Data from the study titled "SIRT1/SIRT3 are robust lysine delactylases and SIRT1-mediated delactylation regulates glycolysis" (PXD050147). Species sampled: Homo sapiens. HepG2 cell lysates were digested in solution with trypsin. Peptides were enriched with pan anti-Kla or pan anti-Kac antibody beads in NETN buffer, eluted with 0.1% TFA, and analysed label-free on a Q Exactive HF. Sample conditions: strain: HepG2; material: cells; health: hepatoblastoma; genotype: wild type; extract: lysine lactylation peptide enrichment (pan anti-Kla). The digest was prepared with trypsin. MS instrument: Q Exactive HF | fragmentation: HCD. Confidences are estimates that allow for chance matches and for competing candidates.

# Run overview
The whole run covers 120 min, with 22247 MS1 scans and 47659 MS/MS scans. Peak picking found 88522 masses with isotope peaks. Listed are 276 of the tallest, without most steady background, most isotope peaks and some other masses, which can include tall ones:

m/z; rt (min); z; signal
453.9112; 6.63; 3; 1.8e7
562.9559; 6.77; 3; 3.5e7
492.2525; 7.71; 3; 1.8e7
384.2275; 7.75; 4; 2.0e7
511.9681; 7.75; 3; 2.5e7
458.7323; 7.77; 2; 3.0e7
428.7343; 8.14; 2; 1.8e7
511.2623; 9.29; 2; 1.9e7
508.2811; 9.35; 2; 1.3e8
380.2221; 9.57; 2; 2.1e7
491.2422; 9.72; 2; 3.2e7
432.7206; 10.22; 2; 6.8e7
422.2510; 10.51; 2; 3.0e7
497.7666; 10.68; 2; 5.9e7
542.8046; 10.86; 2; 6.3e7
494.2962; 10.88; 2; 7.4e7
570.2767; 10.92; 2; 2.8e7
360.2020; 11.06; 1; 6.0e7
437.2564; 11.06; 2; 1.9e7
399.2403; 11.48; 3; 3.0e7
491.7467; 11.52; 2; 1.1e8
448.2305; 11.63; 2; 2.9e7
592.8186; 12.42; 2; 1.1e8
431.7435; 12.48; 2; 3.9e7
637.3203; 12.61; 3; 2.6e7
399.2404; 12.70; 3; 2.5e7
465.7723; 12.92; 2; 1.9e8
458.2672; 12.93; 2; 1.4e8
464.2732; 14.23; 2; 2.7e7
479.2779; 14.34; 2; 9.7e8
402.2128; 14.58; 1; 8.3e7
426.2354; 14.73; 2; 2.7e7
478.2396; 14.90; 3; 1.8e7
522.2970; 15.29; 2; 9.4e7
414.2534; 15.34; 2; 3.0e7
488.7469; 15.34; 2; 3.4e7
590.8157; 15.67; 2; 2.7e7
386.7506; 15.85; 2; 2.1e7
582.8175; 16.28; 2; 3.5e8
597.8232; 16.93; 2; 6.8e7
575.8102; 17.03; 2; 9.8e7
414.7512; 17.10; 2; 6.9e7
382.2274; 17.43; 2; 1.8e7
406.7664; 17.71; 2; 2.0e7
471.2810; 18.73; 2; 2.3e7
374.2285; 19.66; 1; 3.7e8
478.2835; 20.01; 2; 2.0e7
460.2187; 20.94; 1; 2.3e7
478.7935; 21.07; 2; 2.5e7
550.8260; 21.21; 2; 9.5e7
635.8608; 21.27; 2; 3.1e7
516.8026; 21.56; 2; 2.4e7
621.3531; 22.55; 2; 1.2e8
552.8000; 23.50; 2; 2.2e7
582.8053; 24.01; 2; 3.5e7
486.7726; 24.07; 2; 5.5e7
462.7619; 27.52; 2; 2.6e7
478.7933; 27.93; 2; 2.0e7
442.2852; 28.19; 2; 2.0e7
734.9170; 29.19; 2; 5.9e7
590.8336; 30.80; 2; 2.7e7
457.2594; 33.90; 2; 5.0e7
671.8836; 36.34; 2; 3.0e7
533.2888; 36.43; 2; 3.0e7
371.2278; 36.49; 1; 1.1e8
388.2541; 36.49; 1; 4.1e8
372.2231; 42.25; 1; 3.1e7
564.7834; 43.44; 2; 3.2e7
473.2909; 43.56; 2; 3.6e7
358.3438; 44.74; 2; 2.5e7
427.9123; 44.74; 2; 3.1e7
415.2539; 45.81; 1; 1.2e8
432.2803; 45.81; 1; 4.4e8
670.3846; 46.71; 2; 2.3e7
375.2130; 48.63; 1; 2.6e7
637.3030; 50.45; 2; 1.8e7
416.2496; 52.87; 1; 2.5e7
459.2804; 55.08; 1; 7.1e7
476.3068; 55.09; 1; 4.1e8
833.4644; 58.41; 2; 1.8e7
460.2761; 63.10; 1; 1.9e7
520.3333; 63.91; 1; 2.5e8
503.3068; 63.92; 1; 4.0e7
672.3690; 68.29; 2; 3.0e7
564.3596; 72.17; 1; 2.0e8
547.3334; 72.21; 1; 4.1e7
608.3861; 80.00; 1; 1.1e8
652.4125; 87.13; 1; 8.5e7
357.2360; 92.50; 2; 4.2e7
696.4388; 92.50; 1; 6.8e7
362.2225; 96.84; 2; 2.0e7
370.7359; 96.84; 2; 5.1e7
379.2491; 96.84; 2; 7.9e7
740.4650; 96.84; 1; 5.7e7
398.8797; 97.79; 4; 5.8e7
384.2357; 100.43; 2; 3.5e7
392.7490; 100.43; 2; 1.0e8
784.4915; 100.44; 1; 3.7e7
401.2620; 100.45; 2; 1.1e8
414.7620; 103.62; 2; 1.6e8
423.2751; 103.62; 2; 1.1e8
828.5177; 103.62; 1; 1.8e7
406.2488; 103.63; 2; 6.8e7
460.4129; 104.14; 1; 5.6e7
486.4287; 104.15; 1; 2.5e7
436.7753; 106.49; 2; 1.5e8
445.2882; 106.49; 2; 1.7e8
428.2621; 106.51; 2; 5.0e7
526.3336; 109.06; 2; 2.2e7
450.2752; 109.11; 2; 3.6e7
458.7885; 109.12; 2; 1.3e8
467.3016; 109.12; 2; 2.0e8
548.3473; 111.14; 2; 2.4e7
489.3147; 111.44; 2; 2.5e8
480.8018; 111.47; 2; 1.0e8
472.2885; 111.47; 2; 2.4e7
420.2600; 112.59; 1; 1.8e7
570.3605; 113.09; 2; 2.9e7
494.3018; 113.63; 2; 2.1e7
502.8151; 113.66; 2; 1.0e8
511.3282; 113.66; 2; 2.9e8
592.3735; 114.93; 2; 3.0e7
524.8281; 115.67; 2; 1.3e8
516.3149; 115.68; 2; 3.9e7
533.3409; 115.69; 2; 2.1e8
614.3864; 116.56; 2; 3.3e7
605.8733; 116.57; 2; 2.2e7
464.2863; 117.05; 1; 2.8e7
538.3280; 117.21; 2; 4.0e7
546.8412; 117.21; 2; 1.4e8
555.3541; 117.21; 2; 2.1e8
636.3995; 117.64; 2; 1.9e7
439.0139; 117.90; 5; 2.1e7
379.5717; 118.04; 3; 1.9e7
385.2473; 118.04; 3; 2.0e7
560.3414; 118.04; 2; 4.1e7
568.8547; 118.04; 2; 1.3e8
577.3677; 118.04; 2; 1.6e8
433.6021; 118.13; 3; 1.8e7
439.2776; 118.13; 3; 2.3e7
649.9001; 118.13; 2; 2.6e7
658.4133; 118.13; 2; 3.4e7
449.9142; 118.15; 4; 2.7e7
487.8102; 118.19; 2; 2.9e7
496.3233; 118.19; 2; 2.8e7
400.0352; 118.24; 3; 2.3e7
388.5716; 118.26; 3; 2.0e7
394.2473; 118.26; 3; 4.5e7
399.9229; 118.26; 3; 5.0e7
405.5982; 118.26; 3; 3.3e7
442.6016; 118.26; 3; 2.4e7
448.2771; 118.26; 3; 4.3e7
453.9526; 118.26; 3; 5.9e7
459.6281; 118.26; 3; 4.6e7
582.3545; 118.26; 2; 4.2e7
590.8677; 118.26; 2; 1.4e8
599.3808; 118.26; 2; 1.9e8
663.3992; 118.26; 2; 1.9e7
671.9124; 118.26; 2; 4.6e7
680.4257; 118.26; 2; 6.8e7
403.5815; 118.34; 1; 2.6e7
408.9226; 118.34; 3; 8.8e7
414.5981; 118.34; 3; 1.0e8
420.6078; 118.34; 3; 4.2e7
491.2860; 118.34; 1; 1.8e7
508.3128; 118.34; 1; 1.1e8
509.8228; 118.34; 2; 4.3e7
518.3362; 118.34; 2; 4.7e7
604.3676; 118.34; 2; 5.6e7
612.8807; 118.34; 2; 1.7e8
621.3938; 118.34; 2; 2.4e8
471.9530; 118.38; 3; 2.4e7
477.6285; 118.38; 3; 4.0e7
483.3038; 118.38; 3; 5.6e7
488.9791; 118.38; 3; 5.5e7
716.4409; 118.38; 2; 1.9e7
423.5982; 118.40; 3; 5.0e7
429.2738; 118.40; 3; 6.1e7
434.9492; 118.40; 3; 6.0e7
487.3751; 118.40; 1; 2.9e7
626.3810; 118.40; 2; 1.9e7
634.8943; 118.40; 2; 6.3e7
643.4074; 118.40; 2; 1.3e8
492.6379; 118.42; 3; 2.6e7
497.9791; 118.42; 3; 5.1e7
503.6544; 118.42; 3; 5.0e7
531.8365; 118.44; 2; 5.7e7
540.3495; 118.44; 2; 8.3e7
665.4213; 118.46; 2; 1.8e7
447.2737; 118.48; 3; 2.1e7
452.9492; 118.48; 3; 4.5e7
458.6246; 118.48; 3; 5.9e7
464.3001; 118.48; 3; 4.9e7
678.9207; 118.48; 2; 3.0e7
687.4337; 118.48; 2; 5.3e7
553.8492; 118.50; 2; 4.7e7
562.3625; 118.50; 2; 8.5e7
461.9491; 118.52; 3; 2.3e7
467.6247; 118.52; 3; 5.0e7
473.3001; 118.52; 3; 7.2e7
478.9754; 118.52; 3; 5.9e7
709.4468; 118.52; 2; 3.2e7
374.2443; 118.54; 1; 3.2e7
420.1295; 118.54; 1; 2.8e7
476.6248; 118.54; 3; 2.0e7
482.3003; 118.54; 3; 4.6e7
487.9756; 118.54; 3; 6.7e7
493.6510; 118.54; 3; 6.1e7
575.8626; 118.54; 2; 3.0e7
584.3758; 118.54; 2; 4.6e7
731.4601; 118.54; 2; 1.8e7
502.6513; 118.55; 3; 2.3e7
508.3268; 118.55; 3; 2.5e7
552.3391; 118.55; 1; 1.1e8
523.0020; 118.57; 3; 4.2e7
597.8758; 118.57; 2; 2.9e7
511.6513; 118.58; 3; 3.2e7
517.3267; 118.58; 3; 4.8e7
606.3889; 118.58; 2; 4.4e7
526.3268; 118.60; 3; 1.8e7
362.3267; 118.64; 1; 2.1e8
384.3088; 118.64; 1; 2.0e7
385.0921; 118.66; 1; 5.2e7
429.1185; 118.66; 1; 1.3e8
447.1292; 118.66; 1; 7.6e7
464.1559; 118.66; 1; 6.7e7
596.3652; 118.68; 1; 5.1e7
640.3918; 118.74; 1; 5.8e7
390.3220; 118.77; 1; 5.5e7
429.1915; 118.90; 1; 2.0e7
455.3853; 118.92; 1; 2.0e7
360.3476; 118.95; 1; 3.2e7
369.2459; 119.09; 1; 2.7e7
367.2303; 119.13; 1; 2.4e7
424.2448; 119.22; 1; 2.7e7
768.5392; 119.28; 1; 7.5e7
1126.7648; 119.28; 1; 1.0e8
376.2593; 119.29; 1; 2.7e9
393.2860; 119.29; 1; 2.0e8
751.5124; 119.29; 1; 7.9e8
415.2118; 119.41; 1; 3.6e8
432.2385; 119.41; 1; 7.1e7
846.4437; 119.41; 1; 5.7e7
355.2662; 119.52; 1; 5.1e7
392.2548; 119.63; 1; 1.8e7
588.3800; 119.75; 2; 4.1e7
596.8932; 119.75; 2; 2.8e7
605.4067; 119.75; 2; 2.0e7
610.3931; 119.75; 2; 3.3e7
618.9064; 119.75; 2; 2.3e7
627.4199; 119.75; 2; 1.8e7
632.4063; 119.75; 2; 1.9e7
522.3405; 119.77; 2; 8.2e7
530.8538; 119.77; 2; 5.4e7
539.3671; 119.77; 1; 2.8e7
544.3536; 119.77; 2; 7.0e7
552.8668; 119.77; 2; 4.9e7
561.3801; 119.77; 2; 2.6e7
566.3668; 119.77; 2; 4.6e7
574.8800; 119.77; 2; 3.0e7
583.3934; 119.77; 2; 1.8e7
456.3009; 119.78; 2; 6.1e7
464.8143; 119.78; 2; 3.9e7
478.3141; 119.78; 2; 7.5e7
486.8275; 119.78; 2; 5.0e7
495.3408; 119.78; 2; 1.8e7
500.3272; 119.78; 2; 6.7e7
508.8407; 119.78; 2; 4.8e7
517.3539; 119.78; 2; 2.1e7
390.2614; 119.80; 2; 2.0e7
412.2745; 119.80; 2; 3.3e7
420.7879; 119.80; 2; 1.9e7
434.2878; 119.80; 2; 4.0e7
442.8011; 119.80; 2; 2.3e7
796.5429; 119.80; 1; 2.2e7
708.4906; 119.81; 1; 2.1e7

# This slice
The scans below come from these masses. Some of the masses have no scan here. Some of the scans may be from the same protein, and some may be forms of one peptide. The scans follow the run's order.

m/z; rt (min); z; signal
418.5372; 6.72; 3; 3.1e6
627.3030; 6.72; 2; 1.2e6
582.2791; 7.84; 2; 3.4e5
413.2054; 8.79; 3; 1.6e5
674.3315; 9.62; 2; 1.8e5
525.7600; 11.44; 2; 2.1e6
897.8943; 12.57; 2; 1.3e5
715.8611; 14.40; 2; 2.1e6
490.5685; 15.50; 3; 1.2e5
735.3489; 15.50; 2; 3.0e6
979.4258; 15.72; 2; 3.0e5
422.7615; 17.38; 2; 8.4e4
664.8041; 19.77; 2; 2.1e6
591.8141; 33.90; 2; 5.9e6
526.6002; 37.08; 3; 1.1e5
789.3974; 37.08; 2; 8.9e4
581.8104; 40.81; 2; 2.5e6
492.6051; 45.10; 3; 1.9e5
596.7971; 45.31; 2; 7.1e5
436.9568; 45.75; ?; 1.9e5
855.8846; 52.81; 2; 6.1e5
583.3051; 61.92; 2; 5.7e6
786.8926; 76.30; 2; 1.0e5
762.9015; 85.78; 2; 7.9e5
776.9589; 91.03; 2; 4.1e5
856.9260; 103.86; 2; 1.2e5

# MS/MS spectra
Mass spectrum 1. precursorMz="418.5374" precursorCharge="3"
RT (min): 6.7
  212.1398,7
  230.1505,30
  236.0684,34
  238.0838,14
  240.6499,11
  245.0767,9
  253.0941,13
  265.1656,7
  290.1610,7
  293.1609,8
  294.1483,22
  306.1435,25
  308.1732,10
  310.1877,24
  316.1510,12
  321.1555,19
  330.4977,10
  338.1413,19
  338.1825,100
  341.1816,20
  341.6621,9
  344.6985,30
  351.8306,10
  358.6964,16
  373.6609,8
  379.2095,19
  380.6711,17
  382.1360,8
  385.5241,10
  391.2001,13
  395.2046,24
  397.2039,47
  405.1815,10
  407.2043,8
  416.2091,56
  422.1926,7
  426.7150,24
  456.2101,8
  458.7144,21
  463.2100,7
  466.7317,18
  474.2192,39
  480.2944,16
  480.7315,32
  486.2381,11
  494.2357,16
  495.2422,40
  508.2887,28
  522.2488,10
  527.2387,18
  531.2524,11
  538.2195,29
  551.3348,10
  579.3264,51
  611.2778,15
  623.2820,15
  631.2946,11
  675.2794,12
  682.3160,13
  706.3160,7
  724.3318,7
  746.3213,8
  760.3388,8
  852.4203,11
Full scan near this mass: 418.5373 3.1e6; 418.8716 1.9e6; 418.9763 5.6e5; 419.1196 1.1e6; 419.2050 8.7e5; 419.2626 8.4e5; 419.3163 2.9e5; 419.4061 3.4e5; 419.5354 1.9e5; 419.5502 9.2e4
Matched peaks:
y2: 294.1483
y4: 538.2195
y5: 675.2794
y5^2: 338.1413
y6: 746.3213
y6^2: 373.6609
y8^2: 458.7144
y8^3: 306.1435
y9^2: 527.2387
y9^3: 351.8306
b2: 338.1825
b3: 395.2046
b4: 508.2887
b5: 579.3264
b6^2: 358.6964
b7^2: 416.2091
b8^2: 480.7315
y2-CH4SO: 230.1505
y3-H2O: 405.1815
y4-CH4SO: 474.2192
y5-CH4SO: 611.2778
y6-CH4SO: 682.3160
y6-CH4SO^2: 341.6621
y8-CH4SO: 852.4203
y8-CH4SO^2: 426.7150
y9-CH4SO^2: 495.2422
b2-NH3: 321.1555
b7-H2O^2: 407.2043
a2: 310.1877
a4: 480.2944
a5: 551.3348
p-CH4SO^3: 397.2039
int DE: 245.0767
int HD: 253.0941
int HGL: 308.1732
int HGLA: 379.2095
int HDE: 382.1360
Potential peptides:
1. K(lac)HGLAHDEM(ox)K - good
Source protein: Thyroid hormone receptor-associated protein 3 (THRAP3, Q9Y2W1)

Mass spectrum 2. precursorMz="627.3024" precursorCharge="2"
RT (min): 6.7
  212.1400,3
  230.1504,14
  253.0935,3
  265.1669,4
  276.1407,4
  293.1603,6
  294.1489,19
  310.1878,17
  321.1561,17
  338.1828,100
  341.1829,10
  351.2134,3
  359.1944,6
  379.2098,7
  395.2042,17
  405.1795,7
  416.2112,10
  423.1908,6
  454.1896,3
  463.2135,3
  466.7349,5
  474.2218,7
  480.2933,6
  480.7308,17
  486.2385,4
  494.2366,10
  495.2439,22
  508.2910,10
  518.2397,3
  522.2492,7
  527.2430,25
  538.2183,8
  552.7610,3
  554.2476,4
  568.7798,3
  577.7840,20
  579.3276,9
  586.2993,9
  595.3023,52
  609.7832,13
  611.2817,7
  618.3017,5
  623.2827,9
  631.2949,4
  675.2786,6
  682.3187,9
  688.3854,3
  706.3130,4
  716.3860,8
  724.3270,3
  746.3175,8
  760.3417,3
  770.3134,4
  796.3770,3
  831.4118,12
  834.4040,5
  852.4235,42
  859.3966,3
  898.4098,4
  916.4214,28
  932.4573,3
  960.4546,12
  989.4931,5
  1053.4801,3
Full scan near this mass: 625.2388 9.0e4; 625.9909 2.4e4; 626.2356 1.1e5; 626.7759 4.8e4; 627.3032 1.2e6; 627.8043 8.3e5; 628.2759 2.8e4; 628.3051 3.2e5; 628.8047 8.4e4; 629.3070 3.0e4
Same neutral mass as scan 1, at another charge and at about the same time. The peaks in common include scan 1's b5, b7^2, b8^2, y2, y4, y5, y6 and y9^2.
Matched peaks:
y2: 294.1489
y3: 423.1908
y4: 538.2183
y5: 675.2786
y6: 746.3175
y7: 859.3966
y8: 916.4214
y9: 1053.4801
y9^2: 527.2430
b2: 338.1828
b3: 395.2042
b4: 508.2910
b5: 579.3276
b6: 716.3860
b7: 831.4118
b7^2: 416.2112
b8: 960.4546
b8^2: 480.7308
b9^2: 554.2476
y2-CH4SO: 230.1504
y2-H2O: 276.1407
y3-CH4SO: 359.1944
y3-H2O: 405.1795
y4-CH4SO: 474.2218
y5-CH4SO: 611.2817
y6-CH4SO: 682.3187
y8-CH4SO: 852.4235
y8-H2O: 898.4098
y9-CH4SO^2: 495.2439
y9-H2O^2: 518.2397
b2-NH3: 321.1561
a2: 310.1878
a4: 480.2933
a6: 688.3854
a8: 932.4573
p-CH4SO^2: 595.3023
p-H2O^2: 618.3017
int HD: 253.0935
int HGLA: 379.2098
Potential peptides:
1. K(lac)HGLAHDEM(ox)K - good
Source protein: Thyroid hormone receptor-associated protein 3 (THRAP3, Q9Y2W1)

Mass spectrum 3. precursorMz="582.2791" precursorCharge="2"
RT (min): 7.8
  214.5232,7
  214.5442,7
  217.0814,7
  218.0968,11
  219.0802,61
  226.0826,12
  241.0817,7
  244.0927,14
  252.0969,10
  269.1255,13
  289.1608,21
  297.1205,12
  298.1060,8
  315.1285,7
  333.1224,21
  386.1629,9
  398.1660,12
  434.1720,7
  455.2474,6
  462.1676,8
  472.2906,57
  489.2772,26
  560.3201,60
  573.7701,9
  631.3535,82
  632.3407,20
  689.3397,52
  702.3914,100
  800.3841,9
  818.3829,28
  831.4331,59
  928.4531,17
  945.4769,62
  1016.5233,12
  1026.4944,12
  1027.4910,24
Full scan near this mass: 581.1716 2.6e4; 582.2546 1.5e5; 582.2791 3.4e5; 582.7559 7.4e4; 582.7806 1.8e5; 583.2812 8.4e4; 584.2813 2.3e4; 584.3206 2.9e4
Matched peaks:
y2: 289.1608
y3: 489.2772
y4: 560.3201
y5: 631.3535
y6: 702.3914
y7: 831.4331
y8: 945.4769
y9: 1016.5233
b2: 219.0802
b3: 333.1224
b4: 462.1676
y8-NH3: 928.4531
b3-CH4SO: 269.1255
b4-CH4SO: 398.1660
a4: 434.1720
p-NH3^2: 573.7701
int NE-H2O: 226.0826
int NE: 244.0927
int ANE-H2O: 297.1205
int ANE: 315.1285
Potential peptides:
1. M(ox)ANEAAAK(lac)NR - good
Source protein: Splicing factor ESS-2 homolog (ESS2, Q96DF8)

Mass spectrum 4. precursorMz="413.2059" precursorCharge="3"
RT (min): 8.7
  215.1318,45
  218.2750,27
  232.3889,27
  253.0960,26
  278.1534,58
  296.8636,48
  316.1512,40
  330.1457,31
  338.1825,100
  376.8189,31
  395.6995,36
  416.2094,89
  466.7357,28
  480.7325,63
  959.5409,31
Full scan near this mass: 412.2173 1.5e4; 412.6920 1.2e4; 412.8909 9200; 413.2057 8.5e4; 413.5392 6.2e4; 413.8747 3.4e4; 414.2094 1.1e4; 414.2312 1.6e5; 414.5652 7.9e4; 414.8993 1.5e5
Matched peaks:
y2: 278.1534
y5^2: 330.1457
b2: 338.1825
b7^2: 416.2094
b8^2: 480.7325
Potential peptides:
1. K(lac)HGLAHDEMK - tentative
Source protein: Thyroid hormone receptor-associated protein 3 (THRAP3, Q9Y2W1), if the peptide is right

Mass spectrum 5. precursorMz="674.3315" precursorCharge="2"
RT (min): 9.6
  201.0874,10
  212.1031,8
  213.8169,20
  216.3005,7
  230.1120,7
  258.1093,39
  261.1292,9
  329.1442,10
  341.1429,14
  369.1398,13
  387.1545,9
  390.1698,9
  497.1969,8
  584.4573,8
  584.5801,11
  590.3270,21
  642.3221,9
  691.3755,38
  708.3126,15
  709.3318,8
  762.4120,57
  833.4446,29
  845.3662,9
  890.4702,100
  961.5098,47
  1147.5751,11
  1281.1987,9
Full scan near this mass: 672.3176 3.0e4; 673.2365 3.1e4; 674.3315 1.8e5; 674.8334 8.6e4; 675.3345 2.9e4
Matched peaks:
y4: 590.3270
y5: 691.3755
y6: 762.4120
y7: 833.4446
y8: 890.4702
y9: 961.5098
y11: 1147.5751
b2: 201.0874
b3: 258.1093
b4: 387.1545
b10: 845.3662
b4-H2O: 369.1398
b6-H2O: 497.1969
a3: 230.1120
int AGEA: 329.1442
Potential peptides:
1. EAGEAGAATSK(lac)QR - good
Source protein: Splicing factor ESS-2 homolog (ESS2, Q96DF8)

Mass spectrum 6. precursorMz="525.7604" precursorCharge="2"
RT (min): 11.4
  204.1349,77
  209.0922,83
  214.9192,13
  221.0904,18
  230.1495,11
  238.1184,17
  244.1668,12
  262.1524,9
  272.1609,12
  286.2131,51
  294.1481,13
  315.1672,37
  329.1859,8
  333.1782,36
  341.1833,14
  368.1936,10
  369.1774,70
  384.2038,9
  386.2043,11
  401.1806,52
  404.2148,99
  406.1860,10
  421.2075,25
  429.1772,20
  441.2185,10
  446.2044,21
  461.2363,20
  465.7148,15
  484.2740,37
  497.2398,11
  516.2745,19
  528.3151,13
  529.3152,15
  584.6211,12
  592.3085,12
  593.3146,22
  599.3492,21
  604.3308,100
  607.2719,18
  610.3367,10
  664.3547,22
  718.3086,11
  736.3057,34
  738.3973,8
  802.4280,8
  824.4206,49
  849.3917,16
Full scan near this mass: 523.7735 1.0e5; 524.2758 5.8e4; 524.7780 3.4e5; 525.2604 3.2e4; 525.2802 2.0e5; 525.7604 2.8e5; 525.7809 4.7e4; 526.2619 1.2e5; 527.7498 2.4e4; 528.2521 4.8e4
Matched peaks:
y2: 204.1349
y3: 333.1782
y4: 404.2148
y5: 604.3308
y6^2: 384.2038
y7: 824.4206
y8^2: 461.2363
y3-H2O: 315.1672
y4-H2O: 386.2043
b2-H2O: 209.0922
b4-H2O: 429.1772
int K(lac)A-CO: 244.1668
int K(lac)A: 272.1609
int GYK(lac): 421.2075
Potential peptides:
1. EPGYK(lac)AEGK - fair
Source protein: Thyroid hormone receptor-associated protein 3 (THRAP3, Q9Y2W1), if the peptide is right

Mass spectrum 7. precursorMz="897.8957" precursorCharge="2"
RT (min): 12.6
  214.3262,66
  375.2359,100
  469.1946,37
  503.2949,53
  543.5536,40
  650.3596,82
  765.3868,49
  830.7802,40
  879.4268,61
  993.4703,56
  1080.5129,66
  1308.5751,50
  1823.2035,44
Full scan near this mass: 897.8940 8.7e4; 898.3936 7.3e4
Matched peaks:
y2: 375.2359
y3: 503.2949
y4: 650.3596
y5: 765.3868
y6: 879.4268
y7: 993.4703
y8: 1080.5129
y10: 1308.5751
Potential peptides:
1. SGNNNNNSNNDFQK(lac)R - good
Source protein: Thyroid hormone receptor-associated protein 3 (THRAP3, Q9Y2W1)

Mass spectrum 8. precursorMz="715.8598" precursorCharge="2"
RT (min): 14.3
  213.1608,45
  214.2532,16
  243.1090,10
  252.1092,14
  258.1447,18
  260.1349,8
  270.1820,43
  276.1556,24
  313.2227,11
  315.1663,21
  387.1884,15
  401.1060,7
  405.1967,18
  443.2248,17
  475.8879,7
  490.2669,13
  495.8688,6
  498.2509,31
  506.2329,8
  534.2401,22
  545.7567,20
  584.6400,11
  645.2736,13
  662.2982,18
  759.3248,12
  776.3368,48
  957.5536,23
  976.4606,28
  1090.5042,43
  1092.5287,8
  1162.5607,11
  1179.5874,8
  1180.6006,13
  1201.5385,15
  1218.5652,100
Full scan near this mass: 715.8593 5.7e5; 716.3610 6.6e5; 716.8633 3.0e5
Matched peaks:
y2: 276.1556
y3: 405.1967
y4: 534.2401
y5: 662.2982
y6: 776.3368
y7: 976.4606
y8: 1090.5042
y8^2: 545.7567
y10: 1218.5652
b2: 213.1608
b3: 270.1820
y2-H2O: 258.1447
y3-H2O: 387.1884
y5-NH3: 645.2736
y6-NH3: 759.3248
y10-NH3: 1201.5385
int NQ: 243.1090
int NK(lac): 315.1663
int K(lac)NQ: 443.2248
Potential peptides:
1. VIGANK(lac)NQEEEK - good
Source protein: Thyroid hormone receptor-associated protein 3 (THRAP3, Q9Y2W1)

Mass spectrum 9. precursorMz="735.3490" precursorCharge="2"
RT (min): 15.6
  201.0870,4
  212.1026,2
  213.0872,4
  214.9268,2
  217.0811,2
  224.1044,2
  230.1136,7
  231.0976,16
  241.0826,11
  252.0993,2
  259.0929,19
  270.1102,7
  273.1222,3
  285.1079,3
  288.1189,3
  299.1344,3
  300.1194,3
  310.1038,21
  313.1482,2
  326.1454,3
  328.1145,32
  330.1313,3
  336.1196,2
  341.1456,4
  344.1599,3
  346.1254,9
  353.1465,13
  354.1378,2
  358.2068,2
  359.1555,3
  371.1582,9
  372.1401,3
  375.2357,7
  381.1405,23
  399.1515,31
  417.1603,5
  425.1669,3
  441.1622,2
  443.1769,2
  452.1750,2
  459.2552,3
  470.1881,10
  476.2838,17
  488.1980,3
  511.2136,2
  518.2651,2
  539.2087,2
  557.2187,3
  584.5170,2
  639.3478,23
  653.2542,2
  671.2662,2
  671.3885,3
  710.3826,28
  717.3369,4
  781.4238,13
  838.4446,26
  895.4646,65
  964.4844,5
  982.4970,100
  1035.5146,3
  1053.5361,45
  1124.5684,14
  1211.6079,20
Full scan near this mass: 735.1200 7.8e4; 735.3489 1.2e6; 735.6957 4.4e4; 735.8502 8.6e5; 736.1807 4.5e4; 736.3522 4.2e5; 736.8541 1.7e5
Matched peaks:
y2: 375.2357
y3: 476.2838
y4: 639.3478
y5: 710.3826
y6: 781.4238
y7: 838.4446
y8: 895.4646
y9: 982.4970
y10: 1053.5361
y11: 1124.5684
y12: 1211.6079
b2: 259.0929
b3: 346.1254
b4: 417.1603
b5: 488.1980
y2-NH3: 358.2068
y3-NH3: 459.2552
y9-H2O: 964.4844
y10-H2O: 1035.5146
y10-H2O^2: 518.2651
b2-H2O: 241.0826
b3-H2O: 328.1145
b4-H2O: 399.1515
b5-H2O: 470.1881
b6-H2O: 557.2187
b8-H2O: 671.2662
a2: 231.0976
int SAA-H2O: 212.1026
int ES: 217.0811
int SAA: 230.1136
int ESA-H2O: 270.1102
int ASGG: 273.1222
int ESA: 288.1189
int ESAA: 359.1555
Potential peptides:
1. EESAASGGAAYTK(lac)R - good
Source protein: Thyroid hormone receptor-associated protein 3 (THRAP3, Q9Y2W1)

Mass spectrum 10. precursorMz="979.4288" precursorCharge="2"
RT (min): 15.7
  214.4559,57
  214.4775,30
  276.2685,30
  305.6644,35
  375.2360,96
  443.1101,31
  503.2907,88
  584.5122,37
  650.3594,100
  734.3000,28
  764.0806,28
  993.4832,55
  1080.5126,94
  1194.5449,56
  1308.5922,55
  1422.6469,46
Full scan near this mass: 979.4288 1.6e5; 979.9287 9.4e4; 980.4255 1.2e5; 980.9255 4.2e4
Against scan 7, this peptide measures about 163.07 Da heavier. The peaks in common include scan 7's y2, y3, y4, y7, y8 and y10.
Matched peaks:
y2: 375.2360
y3: 503.2907
y4: 650.3594
y7: 993.4832
y8: 1080.5126
y9: 1194.5449
y10: 1308.5922
y11: 1422.6469
Potential peptides:
1. YSGNNNNNSNNDFQK(lac)R - good
Source protein: Thyroid hormone receptor-associated protein 3 (THRAP3, Q9Y2W1)

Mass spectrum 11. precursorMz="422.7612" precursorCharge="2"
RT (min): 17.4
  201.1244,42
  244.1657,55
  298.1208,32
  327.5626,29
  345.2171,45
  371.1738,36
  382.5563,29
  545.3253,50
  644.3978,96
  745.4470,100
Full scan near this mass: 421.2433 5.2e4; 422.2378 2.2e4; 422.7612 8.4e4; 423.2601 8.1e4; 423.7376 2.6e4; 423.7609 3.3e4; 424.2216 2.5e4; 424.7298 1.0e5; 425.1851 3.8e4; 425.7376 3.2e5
Matched peaks:
y2: 244.1657
y3: 345.2171
y4: 545.3253
y5: 644.3978
y6: 745.4470
b2: 201.1244
Potential peptides:
1. VTVK(lac)TPK - fair
Source protein: Ubiquilin-4 (UBQLN4, Q9NRR5) (or a close relative), if the peptide is right

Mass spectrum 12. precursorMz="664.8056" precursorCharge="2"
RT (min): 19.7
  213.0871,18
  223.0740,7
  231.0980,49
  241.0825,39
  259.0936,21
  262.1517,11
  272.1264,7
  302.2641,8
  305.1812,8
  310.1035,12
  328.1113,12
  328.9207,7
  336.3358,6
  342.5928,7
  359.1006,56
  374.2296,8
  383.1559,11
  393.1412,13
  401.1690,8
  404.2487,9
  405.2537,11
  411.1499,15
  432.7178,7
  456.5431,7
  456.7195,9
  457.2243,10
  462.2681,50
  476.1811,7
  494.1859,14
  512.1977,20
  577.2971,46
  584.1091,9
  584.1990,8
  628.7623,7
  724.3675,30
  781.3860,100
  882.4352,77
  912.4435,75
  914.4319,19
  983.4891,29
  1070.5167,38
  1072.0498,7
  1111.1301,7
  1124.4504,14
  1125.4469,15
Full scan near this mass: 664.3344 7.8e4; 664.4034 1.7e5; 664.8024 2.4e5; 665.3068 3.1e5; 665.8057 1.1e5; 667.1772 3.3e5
Matched peaks:
y2: 262.1517
y3: 462.2681
y4: 577.2971
y5: 724.3675
y6: 781.3860
y7: 882.4352
y8: 983.4891
y9: 1070.5167
b2: 259.0936
y7-H2O^2: 432.7178
b2-H2O: 241.0825
b3-H2O: 328.1113
a2: 231.0980
Potential peptides:
1. EESTTGFDK(lac)SR - good
Source protein: Thyroid hormone receptor-associated protein 3 (THRAP3, Q9Y2W1)

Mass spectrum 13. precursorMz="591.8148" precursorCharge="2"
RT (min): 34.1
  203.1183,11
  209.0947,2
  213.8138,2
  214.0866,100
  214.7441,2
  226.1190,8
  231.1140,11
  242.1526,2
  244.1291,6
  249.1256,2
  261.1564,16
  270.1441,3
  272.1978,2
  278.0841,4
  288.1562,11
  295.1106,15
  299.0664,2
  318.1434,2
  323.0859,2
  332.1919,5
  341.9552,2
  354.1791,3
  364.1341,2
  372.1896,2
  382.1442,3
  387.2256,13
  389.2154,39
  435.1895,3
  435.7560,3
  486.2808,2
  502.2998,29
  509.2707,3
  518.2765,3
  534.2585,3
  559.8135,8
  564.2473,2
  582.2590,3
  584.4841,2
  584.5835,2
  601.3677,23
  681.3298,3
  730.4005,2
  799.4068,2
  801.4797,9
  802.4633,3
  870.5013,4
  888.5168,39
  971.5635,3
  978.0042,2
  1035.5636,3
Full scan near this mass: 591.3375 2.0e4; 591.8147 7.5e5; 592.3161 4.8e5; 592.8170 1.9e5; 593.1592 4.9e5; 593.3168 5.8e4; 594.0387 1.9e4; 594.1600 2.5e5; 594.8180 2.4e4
Matched peaks:
y2: 261.1564
y3: 332.1919
y4: 389.2154
y5: 502.2998
y6: 601.3677
y7: 801.4797
y8: 888.5168
y9^2: 518.2765
b2: 295.1106
b3: 382.1442
b4: 582.2590
b5: 681.3298
y2-NH3: 244.1291
y4-NH3: 372.1896
y8-H2O: 870.5013
y8-H2O^2: 435.7560
y9-CH4SO^2: 486.2808
y9-H2O^2: 509.2707
b2-CH4SO: 231.1140
b3-CH4SO: 318.1434
b3-H2O: 364.1341
b4-H2O: 564.2473
p-CH4SO^2: 559.8135
int IGA: 242.1526
int SK(lac)-H2O: 270.1441
int SK(lac): 288.1562
int SK(lac)V: 387.2256
int M(ox)SK(lac): 435.1895
int M(ox)SK(lac)V: 534.2585
Potential peptides:
1. FM(ox)SK(lac)VIGANK - good
Source protein: Thyroid hormone receptor-associated protein 3 (THRAP3, Q9Y2W1)

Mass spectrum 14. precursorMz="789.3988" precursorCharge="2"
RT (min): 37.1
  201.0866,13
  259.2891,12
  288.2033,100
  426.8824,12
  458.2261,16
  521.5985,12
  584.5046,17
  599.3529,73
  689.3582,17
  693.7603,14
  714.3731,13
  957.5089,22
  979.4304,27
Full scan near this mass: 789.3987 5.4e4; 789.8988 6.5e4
Matched peaks:
y2: 288.2033
y5: 599.3529
y6: 714.3731
y8: 957.5089
y11^2: 689.3582
b2: 201.0866
b4: 458.2261
b8: 979.4304
Potential peptides:
1. AEGK(lac)YKDDPVDLR - good
Source protein: Thyroid hormone receptor-associated protein 3 (THRAP3, Q9Y2W1)

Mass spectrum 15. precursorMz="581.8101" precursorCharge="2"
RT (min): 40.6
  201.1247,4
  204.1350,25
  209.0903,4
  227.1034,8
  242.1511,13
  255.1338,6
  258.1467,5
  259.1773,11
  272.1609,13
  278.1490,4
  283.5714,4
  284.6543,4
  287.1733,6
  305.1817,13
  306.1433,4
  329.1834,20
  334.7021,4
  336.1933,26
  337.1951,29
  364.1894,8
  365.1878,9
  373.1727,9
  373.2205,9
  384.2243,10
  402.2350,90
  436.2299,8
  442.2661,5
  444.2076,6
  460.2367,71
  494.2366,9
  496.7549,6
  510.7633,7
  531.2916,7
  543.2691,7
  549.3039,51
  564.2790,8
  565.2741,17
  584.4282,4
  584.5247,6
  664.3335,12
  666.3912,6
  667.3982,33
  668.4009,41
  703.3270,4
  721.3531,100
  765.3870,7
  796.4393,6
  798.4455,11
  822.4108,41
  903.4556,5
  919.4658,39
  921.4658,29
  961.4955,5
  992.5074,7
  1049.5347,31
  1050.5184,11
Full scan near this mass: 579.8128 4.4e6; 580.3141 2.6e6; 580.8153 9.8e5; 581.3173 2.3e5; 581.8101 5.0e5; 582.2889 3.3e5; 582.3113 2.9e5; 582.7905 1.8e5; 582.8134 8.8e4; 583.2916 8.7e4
Matched peaks:
y2: 204.1350
y3: 305.1817
y4: 402.2350
y5: 549.3039
y6: 664.3335
y7: 721.3531
y8: 921.4658
y9: 992.5074
y9^2: 496.7549
y10: 1049.5347
b3: 242.1511
b4: 442.2661
y3-H2O: 287.1733
y4-H2O: 384.2243
y5-H2O: 531.2916
y8-H2O: 903.4556
int K(lac)G: 258.1467
int AK(lac): 272.1609
int GAK(lac): 329.1834
int K(lac)GD: 373.1727
int AK(lac)GD: 444.2076
Potential peptides:
1. LGAK(lac)GDFPTGK - good
Source protein: Thyroid hormone receptor-associated protein 3 (THRAP3, Q9Y2W1)

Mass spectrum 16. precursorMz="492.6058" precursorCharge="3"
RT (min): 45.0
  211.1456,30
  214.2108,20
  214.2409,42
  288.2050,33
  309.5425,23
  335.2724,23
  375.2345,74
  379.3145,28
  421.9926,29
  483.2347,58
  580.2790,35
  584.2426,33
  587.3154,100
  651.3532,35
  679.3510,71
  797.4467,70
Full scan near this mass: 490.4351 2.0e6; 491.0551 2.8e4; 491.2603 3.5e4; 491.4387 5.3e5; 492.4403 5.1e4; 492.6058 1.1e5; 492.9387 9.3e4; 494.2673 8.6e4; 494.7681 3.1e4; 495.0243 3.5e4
Matched peaks:
y2: 375.2345
y4: 587.3154
y6: 797.4467
b4: 483.2347
b5: 580.2790
b6: 679.3510
b11^2: 651.3532
int PI: 211.1456
Potential peptides:
1. RPNDPVPIPDK(lac)R - good
Source protein: Sin3 histone deacetylase corepressor complex component SDS3 (SUDS3, Q9H7L9)

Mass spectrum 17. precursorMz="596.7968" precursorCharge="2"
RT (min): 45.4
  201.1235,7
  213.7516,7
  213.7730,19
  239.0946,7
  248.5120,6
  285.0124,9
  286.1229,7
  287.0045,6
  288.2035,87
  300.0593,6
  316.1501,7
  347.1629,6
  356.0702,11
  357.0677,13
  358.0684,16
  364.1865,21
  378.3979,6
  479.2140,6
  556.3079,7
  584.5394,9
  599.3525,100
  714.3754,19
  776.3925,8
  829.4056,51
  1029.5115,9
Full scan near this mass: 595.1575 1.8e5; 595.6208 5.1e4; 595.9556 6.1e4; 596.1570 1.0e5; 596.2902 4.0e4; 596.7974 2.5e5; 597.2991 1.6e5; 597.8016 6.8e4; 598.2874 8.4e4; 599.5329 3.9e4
Relative to scan 14, the neutral mass is about 385.20 Da lighter. Shared peaks include scan 14's y2, y5 and y6.
Matched peaks:
y2: 288.2035
y5: 599.3525
y6: 714.3754
y7: 829.4056
b2: 364.1865
b3: 479.2140
b2-NH3: 347.1629
int K(lac)D: 316.1501
Potential peptides:
1. YK(lac)DDPVDLR - good
Source protein: Thyroid hormone receptor-associated protein 3 (THRAP3, Q9Y2W1)

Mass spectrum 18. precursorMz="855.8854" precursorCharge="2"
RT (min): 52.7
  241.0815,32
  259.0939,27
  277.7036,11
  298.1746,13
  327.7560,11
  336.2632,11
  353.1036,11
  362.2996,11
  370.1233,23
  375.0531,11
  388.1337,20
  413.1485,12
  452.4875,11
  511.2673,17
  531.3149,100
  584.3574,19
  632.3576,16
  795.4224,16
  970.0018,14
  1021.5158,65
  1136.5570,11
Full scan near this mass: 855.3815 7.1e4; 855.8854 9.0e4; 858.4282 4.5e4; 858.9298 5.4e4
Matched peaks:
y4: 531.3149
y5: 632.3576
y6: 795.4224
y8: 1021.5158
y8^2: 511.2673
y9: 1136.5570
b2: 259.0939
b3: 388.1337
b2-H2O: 241.0815
b3-H2O: 370.1233
int PK(lac): 298.1746
Potential peptides:
1. EEEWDPEYTPK(lac)SK picked at isotope +1 - fair
Source protein: Thyroid hormone receptor-associated protein 3 (THRAP3, Q9Y2W1) (or a close relative), if the peptide is right

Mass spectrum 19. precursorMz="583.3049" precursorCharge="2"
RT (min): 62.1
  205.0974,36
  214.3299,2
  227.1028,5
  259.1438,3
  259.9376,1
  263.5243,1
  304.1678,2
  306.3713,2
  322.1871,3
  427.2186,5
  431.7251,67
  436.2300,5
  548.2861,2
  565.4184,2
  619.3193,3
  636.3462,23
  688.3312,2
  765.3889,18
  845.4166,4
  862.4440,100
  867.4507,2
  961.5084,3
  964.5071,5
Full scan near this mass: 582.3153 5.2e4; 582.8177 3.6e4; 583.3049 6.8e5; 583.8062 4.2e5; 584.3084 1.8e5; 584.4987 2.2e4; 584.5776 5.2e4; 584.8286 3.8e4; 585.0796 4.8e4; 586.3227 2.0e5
Matched peaks:
y2: 322.1871
y3: 436.2300
y4: 636.3462
y5: 765.3889
y6: 862.4440
y6^2: 431.7251
y7: 961.5084
b2: 205.0974
b3: 304.1678
y4-NH3: 619.3193
y6-NH3: 845.4166
int PE: 227.1028
int PEK(lac): 427.2186
int PEK(lac)NF: 688.3312
Potential peptides:
1. GFVPEK(lac)NFR - good
Source protein: Thyroid hormone receptor-associated protein 3 (THRAP3, Q9Y2W1)

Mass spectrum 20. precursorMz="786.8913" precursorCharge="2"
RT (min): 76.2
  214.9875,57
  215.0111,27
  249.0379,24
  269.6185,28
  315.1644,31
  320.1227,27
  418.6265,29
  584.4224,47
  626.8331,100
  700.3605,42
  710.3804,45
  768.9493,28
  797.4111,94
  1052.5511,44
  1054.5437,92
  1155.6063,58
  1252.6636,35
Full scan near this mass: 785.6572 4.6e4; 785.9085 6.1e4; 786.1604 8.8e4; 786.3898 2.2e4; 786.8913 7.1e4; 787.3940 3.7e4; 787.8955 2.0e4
Matched peaks:
y6: 710.3804
y7: 797.4111
y9: 1054.5437
y10: 1155.6063
y11: 1252.6636
y11^2: 626.8331
y12^2: 700.3605
b3: 320.1227
Potential peptides:
1. GDFPTGK(lac)SSFSITR picked at isotope +1 - tentative
Source protein: Thyroid hormone receptor-associated protein 3 (THRAP3, Q9Y2W1), if the peptide is right

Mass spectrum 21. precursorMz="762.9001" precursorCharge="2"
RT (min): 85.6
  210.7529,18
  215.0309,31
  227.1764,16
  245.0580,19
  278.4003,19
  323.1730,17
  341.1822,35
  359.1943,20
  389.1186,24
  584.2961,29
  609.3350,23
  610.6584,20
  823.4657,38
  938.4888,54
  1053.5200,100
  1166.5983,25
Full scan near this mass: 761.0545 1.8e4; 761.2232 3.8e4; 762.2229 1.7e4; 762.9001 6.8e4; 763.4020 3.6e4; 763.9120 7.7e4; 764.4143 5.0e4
Matched peaks:
y4: 609.3350
y6: 823.4657
y7: 938.4888
y8: 1053.5200
y9: 1166.5983
b4: 359.1943
b4-H2O: 341.1822
Potential peptides:
1. IGSTIDDTISK(lac)FR - tentative
Source protein: Clathrin interactor 1 (CLINT1, Q14677), if the peptide is right

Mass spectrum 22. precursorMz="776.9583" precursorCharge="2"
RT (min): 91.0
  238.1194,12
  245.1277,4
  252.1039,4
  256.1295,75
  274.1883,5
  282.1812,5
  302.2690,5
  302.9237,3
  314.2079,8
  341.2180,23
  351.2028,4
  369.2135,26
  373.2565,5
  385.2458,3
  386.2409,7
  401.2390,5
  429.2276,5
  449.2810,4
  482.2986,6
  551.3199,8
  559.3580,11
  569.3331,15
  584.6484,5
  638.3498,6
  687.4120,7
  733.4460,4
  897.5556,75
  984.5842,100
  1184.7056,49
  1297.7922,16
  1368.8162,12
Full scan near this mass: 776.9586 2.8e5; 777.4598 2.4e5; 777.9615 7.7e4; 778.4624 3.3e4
Matched peaks:
y2: 274.1883
y3: 373.2565
y5: 559.3580
y6: 687.4120
y8: 897.5556
y8^2: 449.2810
y9: 984.5842
y10: 1184.7056
y11: 1297.7922
y12: 1368.8162
y13^2: 733.4460
b3: 256.1295
b4: 369.2135
b5: 569.3331
b3-H2O: 238.1194
b4-H2O: 351.2028
b5-H2O: 551.3199
b6-H2O: 638.3498
a4: 341.2180
int PAL: 282.1812
int LK(lac): 314.2079
int ALK(lac): 385.2458
int LK(lac)S: 401.2390
int PALK(lac): 482.2986
Potential peptides:
1. SPALK(lac)SPLQSVVVR - good
Source protein: Thyroid hormone receptor-associated protein 3 (THRAP3, Q9Y2W1)

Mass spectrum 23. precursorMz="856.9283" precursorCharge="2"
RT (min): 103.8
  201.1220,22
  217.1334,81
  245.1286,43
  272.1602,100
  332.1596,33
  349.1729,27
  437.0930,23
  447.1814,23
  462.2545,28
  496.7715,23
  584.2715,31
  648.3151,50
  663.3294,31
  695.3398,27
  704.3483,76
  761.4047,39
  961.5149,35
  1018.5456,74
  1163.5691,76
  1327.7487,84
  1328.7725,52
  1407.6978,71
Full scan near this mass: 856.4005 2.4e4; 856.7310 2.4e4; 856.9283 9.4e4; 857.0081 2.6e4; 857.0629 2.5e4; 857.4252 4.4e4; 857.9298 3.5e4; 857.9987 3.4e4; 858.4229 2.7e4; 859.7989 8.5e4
Matched peaks:
y3: 349.1729
y4: 462.2545
y6: 648.3151
y7: 761.4047
y8: 961.5149
y10: 1163.5691
y12: 1407.6978
y12^2: 704.3483
y12-H2O^2: 695.3398
int LS: 201.1220
int FP-CO: 217.1334
int FP: 245.1286
int PFS: 332.1596
Potential peptides:
1. SAFPFSDK(lac)LGELSDK - good
Source protein: Clathrin interactor 1 (CLINT1, Q14677)

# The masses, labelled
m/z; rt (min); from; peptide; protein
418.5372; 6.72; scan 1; K(lac)HGLAHDEM(ox)K; THRAP3
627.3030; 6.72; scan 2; K(lac)HGLAHDEM(ox)K; THRAP3
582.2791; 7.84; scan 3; M(ox)ANEAAAK(lac)NR; ESS2
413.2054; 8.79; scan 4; K(lac)HGLAHDEMK (only a guess); THRAP3, if the peptide is right
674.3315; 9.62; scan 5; EAGEAGAATSK(lac)QR; ESS2
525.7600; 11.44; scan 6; EPGYK(lac)AEGK (uncertain); THRAP3, if the peptide is right
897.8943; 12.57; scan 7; SGNNNNNSNNDFQK(lac)R; THRAP3
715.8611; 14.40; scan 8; VIGANK(lac)NQEEEK; THRAP3
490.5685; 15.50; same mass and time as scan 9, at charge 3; EESAASGGAAYTK(lac)R; THRAP3
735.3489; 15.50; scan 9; EESAASGGAAYTK(lac)R; THRAP3
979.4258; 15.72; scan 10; YSGNNNNNSNNDFQK(lac)R; THRAP3
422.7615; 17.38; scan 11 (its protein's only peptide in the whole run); VTVK(lac)TPK (uncertain); UBQLN4 (or a close relative), if the peptide is right (rests on one peptide)
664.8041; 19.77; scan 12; EESTTGFDK(lac)SR; THRAP3
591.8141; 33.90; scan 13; FM(ox)SK(lac)VIGANK; THRAP3
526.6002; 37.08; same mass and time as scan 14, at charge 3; AEGK(lac)YKDDPVDLR; THRAP3
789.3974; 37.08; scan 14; AEGK(lac)YKDDPVDLR; THRAP3
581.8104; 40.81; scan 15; LGAK(lac)GDFPTGK; THRAP3
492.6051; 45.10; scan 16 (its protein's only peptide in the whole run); RPNDPVPIPDK(lac)R; SUDS3 (rests on one peptide)
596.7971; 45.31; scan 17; YK(lac)DDPVDLR; THRAP3
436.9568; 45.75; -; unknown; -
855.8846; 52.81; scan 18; EEEWDPEYTPK(lac)SK picked at isotope +1 (uncertain); THRAP3 (or a close relative), if the peptide is right
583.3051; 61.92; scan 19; GFVPEK(lac)NFR; THRAP3
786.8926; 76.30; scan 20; GDFPTGK(lac)SSFSITR picked at isotope +1 (only a guess); THRAP3, if the peptide is right
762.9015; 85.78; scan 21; IGSTIDDTISK(lac)FR (only a guess); CLINT1, if the peptide is right
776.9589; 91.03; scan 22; SPALK(lac)SPLQSVVVR; THRAP3
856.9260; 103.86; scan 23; SAFPFSDK(lac)LGELSDK; CLINT1

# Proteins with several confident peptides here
- Scans 1, 2, 7, 8, 9, 10, 12, 13, 14, 15, 17, 19 and 22: 12 peptides of Thyroid hormone receptor-associated protein 3 (THRAP3, Q9Y2W1). These scans cover residues 248-261, 334-347, 452-467, 514-522, 548-558, 688-697, 706-718, 803-813 and 848-863 of its 955 residues. Scans 4, 6, 18 and 20 may belong here too.
- Scans 3 and 5: 2 peptides of Splicing factor ESS-2 homolog (ESS2, Q96DF8). These scans cover residues 24-36 and 359-368 of its 476 residues.